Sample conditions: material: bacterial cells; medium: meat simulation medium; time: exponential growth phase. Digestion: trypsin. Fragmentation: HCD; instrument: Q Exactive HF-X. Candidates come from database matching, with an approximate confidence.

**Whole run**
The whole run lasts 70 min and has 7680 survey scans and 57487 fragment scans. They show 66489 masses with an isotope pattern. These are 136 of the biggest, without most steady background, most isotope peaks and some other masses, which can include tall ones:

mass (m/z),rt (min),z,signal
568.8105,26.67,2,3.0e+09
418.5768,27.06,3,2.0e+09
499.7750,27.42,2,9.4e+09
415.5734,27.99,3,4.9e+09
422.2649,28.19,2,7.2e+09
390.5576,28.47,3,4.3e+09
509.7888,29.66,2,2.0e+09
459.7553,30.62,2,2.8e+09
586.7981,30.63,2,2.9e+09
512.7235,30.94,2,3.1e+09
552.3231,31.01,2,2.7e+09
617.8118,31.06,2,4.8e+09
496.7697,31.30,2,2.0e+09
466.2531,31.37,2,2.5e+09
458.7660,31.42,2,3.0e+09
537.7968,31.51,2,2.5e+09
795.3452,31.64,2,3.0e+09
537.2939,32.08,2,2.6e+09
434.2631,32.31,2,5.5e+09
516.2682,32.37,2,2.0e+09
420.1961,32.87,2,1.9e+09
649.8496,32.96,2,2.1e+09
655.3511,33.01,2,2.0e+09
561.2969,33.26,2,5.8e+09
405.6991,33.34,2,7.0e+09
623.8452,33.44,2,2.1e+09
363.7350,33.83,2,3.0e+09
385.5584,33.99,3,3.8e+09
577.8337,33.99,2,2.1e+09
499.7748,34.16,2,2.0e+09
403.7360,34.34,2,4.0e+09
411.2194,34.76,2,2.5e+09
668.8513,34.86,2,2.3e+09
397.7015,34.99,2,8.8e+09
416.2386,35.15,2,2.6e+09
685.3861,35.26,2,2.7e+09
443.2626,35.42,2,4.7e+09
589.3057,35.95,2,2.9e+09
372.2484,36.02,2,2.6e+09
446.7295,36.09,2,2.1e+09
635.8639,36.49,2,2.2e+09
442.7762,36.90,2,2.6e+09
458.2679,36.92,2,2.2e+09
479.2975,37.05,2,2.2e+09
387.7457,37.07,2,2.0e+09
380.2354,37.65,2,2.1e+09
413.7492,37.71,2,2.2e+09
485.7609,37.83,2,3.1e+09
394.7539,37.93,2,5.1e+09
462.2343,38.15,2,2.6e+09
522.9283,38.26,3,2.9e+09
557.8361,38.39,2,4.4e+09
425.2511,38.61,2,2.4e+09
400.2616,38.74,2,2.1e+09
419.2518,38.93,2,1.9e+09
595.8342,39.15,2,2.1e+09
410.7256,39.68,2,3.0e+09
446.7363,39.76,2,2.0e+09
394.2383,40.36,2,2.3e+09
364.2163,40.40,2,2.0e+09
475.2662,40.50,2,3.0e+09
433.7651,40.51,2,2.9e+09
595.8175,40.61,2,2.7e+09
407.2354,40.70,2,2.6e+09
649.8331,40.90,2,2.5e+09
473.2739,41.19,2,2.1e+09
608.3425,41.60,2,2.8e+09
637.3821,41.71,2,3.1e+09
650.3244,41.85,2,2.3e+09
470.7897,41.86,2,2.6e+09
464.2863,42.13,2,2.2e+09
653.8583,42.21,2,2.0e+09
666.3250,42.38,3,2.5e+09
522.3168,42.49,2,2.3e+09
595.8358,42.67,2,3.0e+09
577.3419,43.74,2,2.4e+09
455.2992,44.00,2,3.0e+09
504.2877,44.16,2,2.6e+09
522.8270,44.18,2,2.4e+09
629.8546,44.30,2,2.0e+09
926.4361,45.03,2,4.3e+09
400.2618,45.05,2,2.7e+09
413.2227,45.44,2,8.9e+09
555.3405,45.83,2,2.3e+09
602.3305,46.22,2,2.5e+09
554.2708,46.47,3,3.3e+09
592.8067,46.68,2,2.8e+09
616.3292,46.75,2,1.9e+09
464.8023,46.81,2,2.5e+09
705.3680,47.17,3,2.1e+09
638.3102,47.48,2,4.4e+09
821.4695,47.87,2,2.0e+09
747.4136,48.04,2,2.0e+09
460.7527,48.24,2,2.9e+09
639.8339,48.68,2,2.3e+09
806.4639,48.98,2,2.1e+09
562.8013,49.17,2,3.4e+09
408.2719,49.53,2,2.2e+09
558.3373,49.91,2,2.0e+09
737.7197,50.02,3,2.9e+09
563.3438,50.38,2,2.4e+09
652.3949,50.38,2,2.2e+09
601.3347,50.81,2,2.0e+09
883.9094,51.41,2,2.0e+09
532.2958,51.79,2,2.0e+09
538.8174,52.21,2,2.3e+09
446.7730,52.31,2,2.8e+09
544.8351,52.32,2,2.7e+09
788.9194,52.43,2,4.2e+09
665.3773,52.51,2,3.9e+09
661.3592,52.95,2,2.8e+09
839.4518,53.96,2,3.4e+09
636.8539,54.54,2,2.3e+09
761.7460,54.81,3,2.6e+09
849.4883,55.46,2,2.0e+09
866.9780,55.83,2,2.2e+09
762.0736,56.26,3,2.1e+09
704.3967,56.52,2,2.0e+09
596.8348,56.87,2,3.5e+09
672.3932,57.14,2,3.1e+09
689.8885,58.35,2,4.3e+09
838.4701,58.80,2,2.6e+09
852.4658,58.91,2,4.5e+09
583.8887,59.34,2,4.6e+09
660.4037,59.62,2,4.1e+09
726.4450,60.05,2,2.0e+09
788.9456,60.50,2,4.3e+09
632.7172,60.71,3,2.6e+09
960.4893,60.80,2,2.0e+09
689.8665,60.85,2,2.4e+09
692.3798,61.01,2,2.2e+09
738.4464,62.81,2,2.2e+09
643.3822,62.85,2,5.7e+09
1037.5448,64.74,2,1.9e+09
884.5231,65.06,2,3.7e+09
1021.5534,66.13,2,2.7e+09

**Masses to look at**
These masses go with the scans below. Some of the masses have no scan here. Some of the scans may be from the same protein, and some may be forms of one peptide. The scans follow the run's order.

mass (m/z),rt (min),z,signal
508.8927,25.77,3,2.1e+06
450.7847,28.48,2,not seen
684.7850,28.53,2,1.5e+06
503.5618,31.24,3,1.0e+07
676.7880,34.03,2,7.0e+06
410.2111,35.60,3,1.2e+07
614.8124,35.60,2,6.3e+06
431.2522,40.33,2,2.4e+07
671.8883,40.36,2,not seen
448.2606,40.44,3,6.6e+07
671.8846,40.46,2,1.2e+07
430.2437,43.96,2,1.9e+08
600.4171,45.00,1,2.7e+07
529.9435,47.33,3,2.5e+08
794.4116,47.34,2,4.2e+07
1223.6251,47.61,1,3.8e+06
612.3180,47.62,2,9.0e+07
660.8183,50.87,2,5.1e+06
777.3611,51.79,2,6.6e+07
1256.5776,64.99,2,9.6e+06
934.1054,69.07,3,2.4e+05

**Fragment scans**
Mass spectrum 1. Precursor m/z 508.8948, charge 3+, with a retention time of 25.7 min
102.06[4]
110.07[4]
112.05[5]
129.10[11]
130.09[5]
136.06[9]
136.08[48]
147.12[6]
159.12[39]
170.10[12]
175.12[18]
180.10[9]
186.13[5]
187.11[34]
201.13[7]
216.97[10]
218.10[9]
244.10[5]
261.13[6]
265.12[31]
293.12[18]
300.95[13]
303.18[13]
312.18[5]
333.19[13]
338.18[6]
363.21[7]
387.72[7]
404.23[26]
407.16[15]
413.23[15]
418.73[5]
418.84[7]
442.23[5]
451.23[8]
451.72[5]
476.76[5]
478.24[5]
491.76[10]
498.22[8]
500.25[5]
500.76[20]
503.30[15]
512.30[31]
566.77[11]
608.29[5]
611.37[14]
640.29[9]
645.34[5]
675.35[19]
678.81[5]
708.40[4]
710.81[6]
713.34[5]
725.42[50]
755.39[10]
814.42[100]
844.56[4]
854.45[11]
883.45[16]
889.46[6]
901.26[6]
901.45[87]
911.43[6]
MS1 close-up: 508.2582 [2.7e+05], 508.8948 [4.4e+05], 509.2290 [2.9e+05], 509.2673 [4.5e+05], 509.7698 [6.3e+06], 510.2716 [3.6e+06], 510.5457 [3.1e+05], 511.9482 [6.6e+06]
Peaks accounted for: 175.12 y1; 503.30 y4; 675.35 y6; 338.18 y6^2; 387.72 y7^2; 889.46 y8; 566.77 y10^2; 640.29 y11^2; 608.29 y11-CH4SO^2; 218.10 a2; 102.06 imm. E
Matches:
* NMM(+15.99)NEDVGDEAKR	0.90

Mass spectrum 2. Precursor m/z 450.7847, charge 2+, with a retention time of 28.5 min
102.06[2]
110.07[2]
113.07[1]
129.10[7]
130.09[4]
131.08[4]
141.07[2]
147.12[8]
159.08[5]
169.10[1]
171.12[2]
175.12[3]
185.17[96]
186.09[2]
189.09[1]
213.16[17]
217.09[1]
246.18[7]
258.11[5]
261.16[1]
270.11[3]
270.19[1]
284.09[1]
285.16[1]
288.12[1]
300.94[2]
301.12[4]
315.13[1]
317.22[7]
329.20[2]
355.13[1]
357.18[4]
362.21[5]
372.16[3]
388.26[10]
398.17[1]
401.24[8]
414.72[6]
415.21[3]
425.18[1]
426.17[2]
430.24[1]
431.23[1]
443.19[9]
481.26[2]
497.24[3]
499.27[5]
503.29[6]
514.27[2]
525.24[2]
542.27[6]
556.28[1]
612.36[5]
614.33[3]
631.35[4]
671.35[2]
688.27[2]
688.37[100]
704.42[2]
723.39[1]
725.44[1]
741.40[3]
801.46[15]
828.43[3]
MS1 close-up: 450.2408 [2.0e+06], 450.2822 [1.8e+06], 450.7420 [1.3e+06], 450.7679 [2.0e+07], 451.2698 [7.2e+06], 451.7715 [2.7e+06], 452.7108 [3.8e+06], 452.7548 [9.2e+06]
Peaks accounted for: -
Matches: unknown

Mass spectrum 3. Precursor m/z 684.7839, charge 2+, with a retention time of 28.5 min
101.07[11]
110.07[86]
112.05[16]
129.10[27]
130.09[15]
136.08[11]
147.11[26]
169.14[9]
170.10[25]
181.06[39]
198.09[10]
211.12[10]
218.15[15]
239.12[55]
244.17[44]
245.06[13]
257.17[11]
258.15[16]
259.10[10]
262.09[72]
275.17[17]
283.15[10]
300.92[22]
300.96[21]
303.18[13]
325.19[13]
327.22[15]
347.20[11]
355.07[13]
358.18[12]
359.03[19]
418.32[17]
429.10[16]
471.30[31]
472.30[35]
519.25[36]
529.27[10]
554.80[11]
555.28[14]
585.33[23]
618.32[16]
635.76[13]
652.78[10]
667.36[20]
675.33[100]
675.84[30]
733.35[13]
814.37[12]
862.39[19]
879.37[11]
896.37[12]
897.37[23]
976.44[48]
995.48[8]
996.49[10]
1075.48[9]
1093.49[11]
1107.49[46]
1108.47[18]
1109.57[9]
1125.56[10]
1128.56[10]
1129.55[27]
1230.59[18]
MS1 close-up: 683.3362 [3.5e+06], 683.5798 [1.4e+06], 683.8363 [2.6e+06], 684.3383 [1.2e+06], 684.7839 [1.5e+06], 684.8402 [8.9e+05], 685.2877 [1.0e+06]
Compared with scan 1, the neutral mass is about 156.11 Da lighter. Shifted by that mass: that scan's y4 to 347.20 (y3 here), y6 to 519.25 (y5 here), y8 to 733.35 (y7 here).
Peaks accounted for: 147.11 y1; 218.15 y2; 347.20 y3; 519.25 y5; 618.32 y6; 733.35 y7; 862.39 y8; 976.44 y9; 1107.49 y10; 262.09 b2; 129.10 y1-H2O; 130.09 y1-NH3; 358.18 y7-H2O^2; 198.09 b2-CH4SO; 245.06 b2-NH3; 652.78 parent-CH4SO^2
Matches:
* NM(+15.99)MNEDVGDEAK	0.99

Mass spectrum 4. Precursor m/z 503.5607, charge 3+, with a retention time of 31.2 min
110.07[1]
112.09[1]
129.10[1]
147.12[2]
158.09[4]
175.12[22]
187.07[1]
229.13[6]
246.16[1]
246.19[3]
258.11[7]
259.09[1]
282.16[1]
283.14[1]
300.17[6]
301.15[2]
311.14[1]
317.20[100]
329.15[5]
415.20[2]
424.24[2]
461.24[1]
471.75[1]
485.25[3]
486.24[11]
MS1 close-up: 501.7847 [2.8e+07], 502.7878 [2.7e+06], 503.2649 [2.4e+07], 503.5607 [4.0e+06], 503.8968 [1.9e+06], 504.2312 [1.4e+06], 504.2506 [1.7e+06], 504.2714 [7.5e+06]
Peaks accounted for: 175.12 y1; 158.09 y1-NH3; 301.15 y5-NH3^2
Matches:
* NMMNEDVGDEAKR	0.60

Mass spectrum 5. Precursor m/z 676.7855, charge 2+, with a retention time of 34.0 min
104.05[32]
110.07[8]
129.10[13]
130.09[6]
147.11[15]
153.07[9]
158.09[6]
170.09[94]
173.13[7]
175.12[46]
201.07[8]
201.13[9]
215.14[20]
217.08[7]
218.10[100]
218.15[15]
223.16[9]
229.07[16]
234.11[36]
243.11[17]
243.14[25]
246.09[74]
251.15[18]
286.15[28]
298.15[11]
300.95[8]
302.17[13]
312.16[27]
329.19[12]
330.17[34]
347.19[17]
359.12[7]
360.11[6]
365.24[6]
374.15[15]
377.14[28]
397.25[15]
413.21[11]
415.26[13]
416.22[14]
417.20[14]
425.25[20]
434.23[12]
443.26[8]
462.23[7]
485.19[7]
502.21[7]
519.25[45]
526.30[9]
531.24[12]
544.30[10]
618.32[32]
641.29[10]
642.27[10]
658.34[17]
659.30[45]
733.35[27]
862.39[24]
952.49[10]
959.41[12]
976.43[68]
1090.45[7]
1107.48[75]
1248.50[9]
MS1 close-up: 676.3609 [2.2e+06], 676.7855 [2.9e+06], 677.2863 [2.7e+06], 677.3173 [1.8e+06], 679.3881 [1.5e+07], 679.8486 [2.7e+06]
Against scan 3, this peptide measures about 16.00 Da lighter. Shared peaks include scan 3's y2, y3, y5, y6, y7, y8, y9 and y10. Moved by the same mass: that scan's b2 to 246.09.
Peaks accounted for: 147.11 y1; 218.15 y2; 347.19 y3; 462.23 y4; 519.25 y5; 618.32 y6; 733.35 y7; 862.39 y8; 976.43 y9; 1107.48 y10; 246.09 b2; 377.14 b3; 129.10 y1-H2O; 130.09 y1-NH3; 201.13 y2-NH3; 329.19 y3-H2O; 330.17 y3-NH3; 959.41 y9-NH3; 1090.45 y10-NH3; 229.07 b2-NH3; 359.12 b3-H2O; 360.11 b3-NH3; 218.10 a2; 104.05 imm. M
Matches:
* NMMNEDVGDEAK	0.99

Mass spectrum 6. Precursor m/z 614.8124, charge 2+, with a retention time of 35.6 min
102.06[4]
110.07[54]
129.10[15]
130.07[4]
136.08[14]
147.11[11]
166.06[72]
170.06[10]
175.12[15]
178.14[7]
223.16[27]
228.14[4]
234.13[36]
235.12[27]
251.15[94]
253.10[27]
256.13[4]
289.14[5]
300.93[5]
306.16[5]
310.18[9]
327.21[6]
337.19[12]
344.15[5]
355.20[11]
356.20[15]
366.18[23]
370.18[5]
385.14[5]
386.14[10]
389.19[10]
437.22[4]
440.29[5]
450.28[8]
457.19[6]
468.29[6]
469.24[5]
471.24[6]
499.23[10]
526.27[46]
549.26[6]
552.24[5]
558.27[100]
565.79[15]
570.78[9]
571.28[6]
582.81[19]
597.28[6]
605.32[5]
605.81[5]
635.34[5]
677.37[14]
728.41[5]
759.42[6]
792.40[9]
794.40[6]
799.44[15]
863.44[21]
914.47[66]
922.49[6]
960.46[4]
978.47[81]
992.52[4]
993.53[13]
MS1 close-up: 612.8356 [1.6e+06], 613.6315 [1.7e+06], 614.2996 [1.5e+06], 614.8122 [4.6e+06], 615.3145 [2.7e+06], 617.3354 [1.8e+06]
Peaks accounted for: 175.12 y1; 677.37 y5; 792.40 y6; 863.44 y7; 978.47 y8; 558.27 y9^2; 251.15 b2; 366.18 b3; 437.22 b4; 552.24 b5; 728.41 y6-CH4SO; 799.44 y7-CH4SO; 914.47 y8-CH4SO; 960.46 y8-H2O; 526.27 y9-CH4SO^2; 549.26 y9-H2O^2; 223.16 a2; 582.81 parent-CH4SO^2; 605.81 parent-H2O^2; 253.10 internal HD; 102.06 imm. E; 110.07 imm. H
Matches:
* IHDADLM(+15.99)LER	0.99

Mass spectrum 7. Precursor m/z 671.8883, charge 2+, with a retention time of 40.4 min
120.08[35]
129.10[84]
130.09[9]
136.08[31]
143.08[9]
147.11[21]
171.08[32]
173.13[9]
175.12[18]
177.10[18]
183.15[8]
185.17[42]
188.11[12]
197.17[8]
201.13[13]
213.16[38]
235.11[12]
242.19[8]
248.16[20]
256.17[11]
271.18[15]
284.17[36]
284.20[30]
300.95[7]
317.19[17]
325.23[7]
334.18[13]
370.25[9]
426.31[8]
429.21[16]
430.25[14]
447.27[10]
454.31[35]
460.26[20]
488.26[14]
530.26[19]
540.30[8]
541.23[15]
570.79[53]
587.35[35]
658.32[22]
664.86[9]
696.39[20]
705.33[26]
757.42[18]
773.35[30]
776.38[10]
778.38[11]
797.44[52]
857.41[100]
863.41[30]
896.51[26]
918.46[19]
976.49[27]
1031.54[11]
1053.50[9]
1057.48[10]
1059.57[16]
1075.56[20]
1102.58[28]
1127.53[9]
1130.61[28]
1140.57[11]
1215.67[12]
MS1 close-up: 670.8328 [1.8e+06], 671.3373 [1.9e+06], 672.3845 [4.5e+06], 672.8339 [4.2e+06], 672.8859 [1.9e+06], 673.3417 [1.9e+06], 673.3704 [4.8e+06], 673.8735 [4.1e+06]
Peaks accounted for: 175.12 y1; 540.30 y4; 696.39 y6; 797.44 y7; 896.51 y8; 1059.57 y9; 1130.61 y10; 213.16 b2; 284.20 b3; 447.27 b4; 185.17 a2; 334.18 internal VAY; 136.08 imm. Y
Matches:
* LVAYVTGVEHVR	0.99

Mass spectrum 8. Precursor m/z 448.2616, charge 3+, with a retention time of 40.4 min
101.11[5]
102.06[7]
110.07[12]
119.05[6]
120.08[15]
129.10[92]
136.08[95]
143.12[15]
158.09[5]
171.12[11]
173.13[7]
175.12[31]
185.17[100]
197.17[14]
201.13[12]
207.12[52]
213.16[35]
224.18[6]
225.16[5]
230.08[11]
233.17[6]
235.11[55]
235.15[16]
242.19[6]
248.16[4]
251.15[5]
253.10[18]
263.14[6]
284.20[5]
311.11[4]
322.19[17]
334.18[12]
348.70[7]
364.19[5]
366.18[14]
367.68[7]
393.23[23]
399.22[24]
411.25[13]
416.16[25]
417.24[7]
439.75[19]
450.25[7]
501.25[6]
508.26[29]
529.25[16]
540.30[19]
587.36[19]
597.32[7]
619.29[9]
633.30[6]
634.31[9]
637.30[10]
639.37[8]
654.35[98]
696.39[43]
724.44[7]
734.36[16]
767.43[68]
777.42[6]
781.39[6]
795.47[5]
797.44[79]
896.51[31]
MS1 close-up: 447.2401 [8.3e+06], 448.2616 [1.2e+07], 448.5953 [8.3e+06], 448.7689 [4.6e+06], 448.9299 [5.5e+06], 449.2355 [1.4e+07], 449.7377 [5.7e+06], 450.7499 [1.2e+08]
Same neutral mass as scan 7, in a different charge state and at about the same time. The peaks in common include scan 7's b2, b3, y1, y4, y6, y7 and y8.
Peaks accounted for: 175.12 y1; 411.25 y3; 540.30 y4; 639.37 y5; 696.39 y6; 348.70 y6^2; 797.44 y7; 399.22 y7^2; 896.51 y8; 213.16 b2; 284.20 b3; 158.09 y1-NH3; 439.75 y8-H2O^2; 185.17 a2; 334.18 internal VAY; 366.18 internal VEH; 102.06 imm. E; 110.07 imm. H; 136.08 imm. Y
Matches:
* LVAYVTGVEHVR	0.99

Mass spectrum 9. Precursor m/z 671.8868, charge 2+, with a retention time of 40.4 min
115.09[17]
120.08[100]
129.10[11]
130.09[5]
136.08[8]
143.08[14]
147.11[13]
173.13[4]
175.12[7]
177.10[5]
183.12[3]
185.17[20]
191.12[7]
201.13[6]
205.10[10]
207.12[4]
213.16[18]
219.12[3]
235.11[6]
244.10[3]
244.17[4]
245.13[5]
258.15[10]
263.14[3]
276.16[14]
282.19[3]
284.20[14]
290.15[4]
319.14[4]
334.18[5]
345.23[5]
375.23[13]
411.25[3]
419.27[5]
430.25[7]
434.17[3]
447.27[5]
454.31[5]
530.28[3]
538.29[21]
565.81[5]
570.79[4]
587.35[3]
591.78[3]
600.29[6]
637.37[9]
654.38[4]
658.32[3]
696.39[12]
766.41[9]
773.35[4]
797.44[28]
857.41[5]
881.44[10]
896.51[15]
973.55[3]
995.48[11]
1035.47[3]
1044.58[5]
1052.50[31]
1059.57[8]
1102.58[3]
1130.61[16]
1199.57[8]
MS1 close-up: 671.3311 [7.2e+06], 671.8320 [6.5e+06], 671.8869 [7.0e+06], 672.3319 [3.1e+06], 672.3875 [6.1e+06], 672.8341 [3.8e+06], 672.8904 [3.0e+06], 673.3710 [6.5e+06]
Same precursor as scan 7 and at about the same time. Recurring here: that scan's b3, b4, y1, y6, y7, y8, y9 and y10.
Peaks accounted for: 175.12 y1; 411.25 y3; 696.39 y6; 797.44 y7; 896.51 y8; 1059.57 y9; 1130.61 y10; 565.81 y10^2; 213.16 b2; 284.20 b3; 447.27 b4; 185.17 a2; 419.27 a4; 258.15 internal VTG; 334.18 internal VAY; 136.08 imm. Y
Matches:
* LVAYVTGVEHVR	0.99
Further peaks fit a co-eluting peptide: AAFGNDEVYVEK, charge 2, m/z 671.33; its peaks: 143.08 b2; 147.11 y1; 276.16 y2; 290.15 b3; 375.23 y3; 538.29 y4; 637.37 y5; 766.41 y6; 881.44 y7; 995.48 y8; 1052.50 y9; 1199.57 y10

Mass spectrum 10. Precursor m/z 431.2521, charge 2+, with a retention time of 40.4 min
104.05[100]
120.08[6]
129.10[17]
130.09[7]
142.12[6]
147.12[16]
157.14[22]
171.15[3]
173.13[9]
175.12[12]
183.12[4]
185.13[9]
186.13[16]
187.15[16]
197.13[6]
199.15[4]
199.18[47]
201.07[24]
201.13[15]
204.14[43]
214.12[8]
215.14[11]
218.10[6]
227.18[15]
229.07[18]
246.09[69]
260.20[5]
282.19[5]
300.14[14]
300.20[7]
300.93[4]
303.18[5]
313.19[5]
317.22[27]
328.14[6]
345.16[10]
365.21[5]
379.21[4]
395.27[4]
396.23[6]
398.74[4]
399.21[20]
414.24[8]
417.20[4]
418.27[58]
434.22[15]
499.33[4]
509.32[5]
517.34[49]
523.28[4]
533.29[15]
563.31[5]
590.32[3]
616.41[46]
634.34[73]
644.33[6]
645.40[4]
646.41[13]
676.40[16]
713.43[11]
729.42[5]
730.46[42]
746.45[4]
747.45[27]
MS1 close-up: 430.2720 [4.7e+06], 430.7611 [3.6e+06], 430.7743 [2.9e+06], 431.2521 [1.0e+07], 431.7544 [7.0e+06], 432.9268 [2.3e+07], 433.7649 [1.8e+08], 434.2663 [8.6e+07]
Peaks accounted for: 147.12 y1; 204.14 y2; 317.22 y3; 418.27 y4; 517.34 y5; 616.41 y6; 730.46 y7; 246.09 b2; 345.16 b3; 129.10 y1-H2O; 130.09 y1-NH3; 186.13 y2-H2O; 300.20 y3-NH3; 201.13 y4-NH3^2; 499.33 y5-H2O; 713.43 y7-NH3; 229.07 b2-NH3; 328.14 b3-NH3; 218.10 a2; 171.15 internal VV-CO; 187.15 internal TL-CO; 197.13 internal TL-H2O; 199.15 internal VV; 214.12 internal NV; 215.14 internal TL; 313.19 internal NVV; 414.24 internal NVVT; 104.05 imm. M
Matches:
* MNVVTLGK	0.99

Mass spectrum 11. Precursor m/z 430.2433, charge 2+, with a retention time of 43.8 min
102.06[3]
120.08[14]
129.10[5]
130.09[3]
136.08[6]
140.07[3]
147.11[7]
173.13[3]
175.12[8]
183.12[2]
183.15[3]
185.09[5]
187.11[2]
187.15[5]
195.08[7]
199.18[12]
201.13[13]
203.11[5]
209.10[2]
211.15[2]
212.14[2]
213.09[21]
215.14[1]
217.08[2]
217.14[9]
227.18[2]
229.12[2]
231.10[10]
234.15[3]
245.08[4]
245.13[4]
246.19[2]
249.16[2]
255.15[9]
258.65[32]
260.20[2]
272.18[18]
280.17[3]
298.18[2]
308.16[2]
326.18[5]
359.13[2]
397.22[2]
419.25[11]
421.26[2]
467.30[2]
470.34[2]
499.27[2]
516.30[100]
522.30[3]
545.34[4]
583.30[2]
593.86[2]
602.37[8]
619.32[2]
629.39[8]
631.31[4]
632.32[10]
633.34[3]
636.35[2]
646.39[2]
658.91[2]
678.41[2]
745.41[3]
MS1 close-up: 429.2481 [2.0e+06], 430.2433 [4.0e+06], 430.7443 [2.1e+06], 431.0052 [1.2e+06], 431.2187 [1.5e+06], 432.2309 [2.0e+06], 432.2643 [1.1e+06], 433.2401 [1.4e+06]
Peaks accounted for: 175.12 y1; 272.18 y2; 419.25 y3; 516.30 y4; 258.65 y4^2; 629.39 y5; 231.10 b2; 255.15 y2-NH3; 499.27 y4-NH3; 213.09 b2-H2O; 326.18 b3-H2O; 102.06 a1; 203.11 a2; 183.15 internal IP-CO; 187.15 internal TI-CO; 211.15 internal IP; 215.14 internal TI; 217.14 internal PF-CO; 245.13 internal PF; 120.08 imm. F
Matches:
* ETIPFPR	0.99

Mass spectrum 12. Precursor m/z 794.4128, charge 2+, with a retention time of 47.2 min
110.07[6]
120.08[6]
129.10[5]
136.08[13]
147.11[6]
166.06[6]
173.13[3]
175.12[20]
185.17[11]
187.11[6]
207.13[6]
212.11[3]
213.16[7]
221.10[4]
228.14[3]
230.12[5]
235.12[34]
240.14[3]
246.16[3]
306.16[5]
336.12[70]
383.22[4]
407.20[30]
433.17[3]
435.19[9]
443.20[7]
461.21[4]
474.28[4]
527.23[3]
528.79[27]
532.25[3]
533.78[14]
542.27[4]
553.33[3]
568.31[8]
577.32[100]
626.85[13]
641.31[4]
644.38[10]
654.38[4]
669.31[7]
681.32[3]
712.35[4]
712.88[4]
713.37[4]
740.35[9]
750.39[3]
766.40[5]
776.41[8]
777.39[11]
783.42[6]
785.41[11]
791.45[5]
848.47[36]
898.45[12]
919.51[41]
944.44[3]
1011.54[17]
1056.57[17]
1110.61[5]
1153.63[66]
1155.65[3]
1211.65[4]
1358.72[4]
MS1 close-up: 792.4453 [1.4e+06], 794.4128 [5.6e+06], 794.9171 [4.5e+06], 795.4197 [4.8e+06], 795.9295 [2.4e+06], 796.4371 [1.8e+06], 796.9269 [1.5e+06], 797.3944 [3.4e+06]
Peaks accounted for: 175.12 y1; 644.38 y6; 791.45 y7; 848.47 y8; 919.51 y9; 1056.57 y10; 528.79 y10^2; 1153.63 y11; 577.32 y11^2; 626.85 y12^2; 712.88 y14^2; 221.10 b2; 336.12 b3; 435.19 b4; 532.25 b5; 669.31 b6; 740.35 b7; 944.44 b9; 568.31 y11-H2O^2; 407.20 a4; 712.35 a7; 207.13 internal PH-CO; 228.14 internal GLG; 235.12 internal PH; 306.16 internal PHA; 110.07 imm. H; 120.08 imm. F; 136.08 imm. Y
Matches:
* YGDVPHAGFGLGLER	0.99

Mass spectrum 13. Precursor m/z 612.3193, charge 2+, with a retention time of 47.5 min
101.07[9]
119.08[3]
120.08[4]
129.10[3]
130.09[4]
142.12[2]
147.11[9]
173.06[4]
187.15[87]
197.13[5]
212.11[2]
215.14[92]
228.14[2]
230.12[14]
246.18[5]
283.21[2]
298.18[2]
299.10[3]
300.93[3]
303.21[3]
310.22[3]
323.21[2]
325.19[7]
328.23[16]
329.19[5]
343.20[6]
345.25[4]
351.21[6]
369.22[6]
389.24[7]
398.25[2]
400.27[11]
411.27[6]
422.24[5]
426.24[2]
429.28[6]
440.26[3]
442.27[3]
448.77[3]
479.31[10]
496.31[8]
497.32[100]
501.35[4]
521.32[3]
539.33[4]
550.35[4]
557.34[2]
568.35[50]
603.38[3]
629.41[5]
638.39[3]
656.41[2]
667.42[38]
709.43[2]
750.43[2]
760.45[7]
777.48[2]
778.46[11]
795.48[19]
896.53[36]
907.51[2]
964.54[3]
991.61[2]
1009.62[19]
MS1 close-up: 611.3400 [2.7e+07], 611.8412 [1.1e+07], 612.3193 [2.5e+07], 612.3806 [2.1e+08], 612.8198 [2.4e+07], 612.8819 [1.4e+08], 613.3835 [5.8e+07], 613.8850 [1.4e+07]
Peaks accounted for: 147.11 y1; 246.18 y2; 345.25 y3; 501.35 y5; 629.41 y6; 760.45 y7; 964.54 y9; 173.06 b2; 129.10 y1-H2O; 130.09 y1-NH3; 328.23 y3-NH3; 299.10 b4-H2O; 101.07 imm. Q; 120.08 imm. F
Matches:
* DGSGFMQGVVVK	0.90
Further peaks fit a co-eluting peptide: TLLTQVAPPGVK, charge 2, m/z 612.38; its peaks: 215.14 b2; 303.21 y3; 429.28 b4; 497.32 y5; 557.34 b5; 568.35 y6; 656.41 b6; 667.42 y7; 795.48 y8; 896.53 y9; 1009.62 y10

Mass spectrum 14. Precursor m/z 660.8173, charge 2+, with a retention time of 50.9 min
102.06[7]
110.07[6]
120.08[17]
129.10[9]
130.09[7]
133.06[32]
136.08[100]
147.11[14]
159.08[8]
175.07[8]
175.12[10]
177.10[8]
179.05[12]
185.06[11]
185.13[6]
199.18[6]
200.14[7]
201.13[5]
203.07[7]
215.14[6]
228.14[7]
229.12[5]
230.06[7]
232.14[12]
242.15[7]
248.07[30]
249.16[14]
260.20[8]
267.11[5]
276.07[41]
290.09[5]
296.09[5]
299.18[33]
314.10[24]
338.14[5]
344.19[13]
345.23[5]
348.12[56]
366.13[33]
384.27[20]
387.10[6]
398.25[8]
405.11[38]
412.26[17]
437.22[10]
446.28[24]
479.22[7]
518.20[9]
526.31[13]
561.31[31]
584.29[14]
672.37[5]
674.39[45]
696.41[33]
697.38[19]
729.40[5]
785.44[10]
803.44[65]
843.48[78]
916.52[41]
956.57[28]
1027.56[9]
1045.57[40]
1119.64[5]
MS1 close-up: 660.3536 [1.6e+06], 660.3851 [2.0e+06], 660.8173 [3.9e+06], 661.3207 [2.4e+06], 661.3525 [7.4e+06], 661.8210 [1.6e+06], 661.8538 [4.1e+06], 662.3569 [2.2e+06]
Peaks accounted for: 175.12 y1; 232.14 y2; 345.23 y3; 446.28 y4; 561.31 y5; 674.39 y6; 803.44 y7; 916.52 y8; 1045.57 y9; 276.07 b2; 405.11 b3; 518.20 b4; 1027.56 y9-H2O; 387.10 b3-H2O; 248.07 a2; 102.06 imm. E
Matches:
* N(+0.98)C(+57.02)ELELDTLGR	0.99

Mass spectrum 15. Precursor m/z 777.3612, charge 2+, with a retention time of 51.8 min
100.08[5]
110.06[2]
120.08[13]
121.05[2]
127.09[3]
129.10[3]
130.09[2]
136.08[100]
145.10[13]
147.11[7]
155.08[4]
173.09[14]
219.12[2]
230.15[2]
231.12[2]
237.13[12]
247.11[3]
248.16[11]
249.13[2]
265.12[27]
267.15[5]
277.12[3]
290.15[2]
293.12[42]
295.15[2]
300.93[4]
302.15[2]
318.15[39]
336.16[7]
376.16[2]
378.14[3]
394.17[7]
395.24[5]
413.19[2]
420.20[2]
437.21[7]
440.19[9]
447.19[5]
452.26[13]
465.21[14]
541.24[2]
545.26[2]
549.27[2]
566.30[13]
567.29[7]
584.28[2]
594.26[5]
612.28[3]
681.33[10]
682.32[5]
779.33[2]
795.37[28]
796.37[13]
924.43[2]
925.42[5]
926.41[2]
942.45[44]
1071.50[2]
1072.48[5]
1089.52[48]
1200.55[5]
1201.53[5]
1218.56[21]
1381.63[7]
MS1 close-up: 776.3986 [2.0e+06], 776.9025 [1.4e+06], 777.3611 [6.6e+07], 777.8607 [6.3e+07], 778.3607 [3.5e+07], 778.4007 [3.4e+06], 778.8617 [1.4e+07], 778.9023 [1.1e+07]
Peaks accounted for: 147.11 y1; 248.16 y2; 395.24 y3; 452.26 y4; 566.30 y5; 681.33 y6; 795.37 y7; 942.45 y8; 1089.52 y9; 545.26 y9^2; 1218.56 y10; 1381.63 y11; 173.09 b2; 336.16 b3; 465.21 b4; 612.28 b5; 129.10 y1-H2O; 130.09 y1-NH3; 230.15 y2-H2O; 549.27 y5-NH3; 924.43 y8-H2O; 925.42 y8-NH3; 1071.50 y9-H2O; 1072.48 y9-NH3; 1200.55 y10-H2O; 1201.53 y10-NH3; 155.08 b2-H2O; 318.15 b3-H2O; 447.19 b4-H2O; 594.26 b5-H2O; 145.10 a2; 437.21 a4; 584.28 a5; 231.12 internal FT-H2O; 237.13 internal TY-CO; 247.11 internal TY-H2O; 249.13 internal FT; 265.12 internal TY; 267.15 internal FF-CO; 277.12 internal EF; 293.12 internal YE; 295.15 internal FF; 376.16 internal TYE-H2O; 394.17 internal TYE; 420.20 internal NGFT; 440.19 internal YEF; 120.08 imm. F; 136.08 imm. Y
Matches:
* ATYEFFNDNGFTK	0.99

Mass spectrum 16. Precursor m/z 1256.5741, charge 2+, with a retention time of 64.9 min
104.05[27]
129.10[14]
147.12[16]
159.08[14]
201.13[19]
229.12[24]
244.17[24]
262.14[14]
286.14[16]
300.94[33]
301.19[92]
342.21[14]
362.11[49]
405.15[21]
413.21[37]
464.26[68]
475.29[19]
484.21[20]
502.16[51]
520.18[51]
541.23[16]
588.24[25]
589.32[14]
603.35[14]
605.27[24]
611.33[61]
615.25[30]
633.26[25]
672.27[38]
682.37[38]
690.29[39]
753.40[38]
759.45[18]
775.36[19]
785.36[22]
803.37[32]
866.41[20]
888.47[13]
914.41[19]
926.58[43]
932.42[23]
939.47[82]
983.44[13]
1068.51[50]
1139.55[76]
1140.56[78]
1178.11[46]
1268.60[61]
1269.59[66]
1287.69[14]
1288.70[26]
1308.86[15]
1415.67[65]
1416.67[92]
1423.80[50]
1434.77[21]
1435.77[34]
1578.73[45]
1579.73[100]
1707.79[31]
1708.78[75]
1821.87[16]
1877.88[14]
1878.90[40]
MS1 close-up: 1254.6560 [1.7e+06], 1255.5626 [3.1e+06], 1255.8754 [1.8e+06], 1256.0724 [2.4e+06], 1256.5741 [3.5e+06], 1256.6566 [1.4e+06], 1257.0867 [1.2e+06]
Peaks accounted for: 147.12 y1; 244.17 y2; 301.19 y3; 464.26 y4; 611.33 y5; 682.37 y6; 753.40 y7; 939.47 y9; 1068.51 y10; 1139.55 y11; 1268.60 y12; 129.10 y1-H2O; 104.05 imm. M; 1140.56 y11 13C; 1269.59 y12 13C
Matches:
* AM(+15.99)DDLKLDYYEAEGEAAFYGPK	0.90

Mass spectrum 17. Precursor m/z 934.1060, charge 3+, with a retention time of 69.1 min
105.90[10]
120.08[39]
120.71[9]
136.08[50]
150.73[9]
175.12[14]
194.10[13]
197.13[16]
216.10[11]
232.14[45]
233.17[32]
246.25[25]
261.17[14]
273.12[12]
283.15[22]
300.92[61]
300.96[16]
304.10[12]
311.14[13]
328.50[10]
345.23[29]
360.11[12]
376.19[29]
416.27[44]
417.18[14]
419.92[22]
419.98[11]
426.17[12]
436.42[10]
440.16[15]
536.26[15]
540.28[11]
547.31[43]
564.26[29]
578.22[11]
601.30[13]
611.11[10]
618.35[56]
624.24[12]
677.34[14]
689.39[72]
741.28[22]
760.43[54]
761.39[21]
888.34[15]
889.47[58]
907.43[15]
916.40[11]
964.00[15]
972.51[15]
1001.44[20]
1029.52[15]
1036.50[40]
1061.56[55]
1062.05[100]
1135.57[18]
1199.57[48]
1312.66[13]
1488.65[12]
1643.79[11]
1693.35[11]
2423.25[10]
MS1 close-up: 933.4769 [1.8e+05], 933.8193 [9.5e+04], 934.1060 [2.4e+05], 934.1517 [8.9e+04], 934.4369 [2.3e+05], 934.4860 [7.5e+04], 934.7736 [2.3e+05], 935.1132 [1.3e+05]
Peaks accounted for: 175.12 y1; 232.14 y2; 345.23 y3; 416.27 y4; 547.31 y5; 618.35 y6; 689.39 y7; 760.43 y8; 889.47 y9; 1036.50 y10; 1199.57 y11; 1312.66 y12; 311.14 b2; 426.17 b3; 741.28 b6; 1001.44 b8; 1488.65 b13; 972.51 y10-CH4SO; 1135.57 y11-CH4SO; 283.15 a2; 216.10 internal SQ; 233.17 internal FL-CO; 261.17 internal FL; 273.12 internal QSG; 360.11 internal DED; 440.16 internal YM(+15.99)E; 120.08 imm. F; 136.08 imm. Y
Matches:
* YFDEDAFLSQSGQLYM(+15.99)EAAAMALGR	0.99

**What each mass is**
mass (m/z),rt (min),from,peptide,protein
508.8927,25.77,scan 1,NMM(+15.99)NEDVGDEAKR,Alpha/beta hydrolase (A0A1D2LXF3)
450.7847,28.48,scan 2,no label,-
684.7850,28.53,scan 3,NM(+15.99)MNEDVGDEAK,Alpha/beta hydrolase (A0A1D2LXF3)
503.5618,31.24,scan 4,NMMNEDVGDEAKR (uncertain),"Alpha/beta hydrolase (A0A1D2LXF3), if the peptide is right"
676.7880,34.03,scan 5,NMMNEDVGDEAK,Alpha/beta hydrolase (A0A1D2LXF3)
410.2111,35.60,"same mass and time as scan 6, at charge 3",IHDADLM(+15.99)LER,asnC
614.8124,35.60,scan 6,IHDADLM(+15.99)LER,asnC
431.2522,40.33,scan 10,MNVVTLGK,Alpha/beta hydrolase (A0A1D2LXF3)
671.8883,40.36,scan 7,LVAYVTGVEHVR,asnC
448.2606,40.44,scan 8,LVAYVTGVEHVR,asnC
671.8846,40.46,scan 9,LVAYVTGVEHVR,asnC
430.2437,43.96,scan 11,ETIPFPR,asnC
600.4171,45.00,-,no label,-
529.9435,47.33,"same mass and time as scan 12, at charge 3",YGDVPHAGFGLGLER,asnC
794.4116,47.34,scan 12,YGDVPHAGFGLGLER,asnC
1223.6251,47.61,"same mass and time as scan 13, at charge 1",DGSGFMQGVVVK,asnC
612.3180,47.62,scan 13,DGSGFMQGVVVK,asnC
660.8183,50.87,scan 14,N(+0.98)C(+57.02)ELELDTLGR,asnC
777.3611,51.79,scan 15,ATYEFFNDNGFTK,asnC
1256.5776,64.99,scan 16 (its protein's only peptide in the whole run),AM(+15.99)DDLKLDYYEAEGEAAFYGPK,thrS (rests on one peptide)
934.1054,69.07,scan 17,YFDEDAFLSQSGQLYM(+15.99)EAAAMALGR,asnC

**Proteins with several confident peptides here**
- Scans 1, 3, 5 and 10: 3 peptides of Alpha/beta hydrolase (CNY62_08615, A0A1D2LXF3). These scans cover residues 60-67 and 228-240 of its 322 residues. Scan 4 may belong here too.
- Scans 6, 7, 8, 9, 11, 12, 13, 14, 15 and 17: 8 peptides of Asparagine--tRNA ligase (asnC, A0A1D2K913). These scans cover residues 38-49, 139-151, 173-197, 252-262, 361-370 and 390-423 of its 430 residues.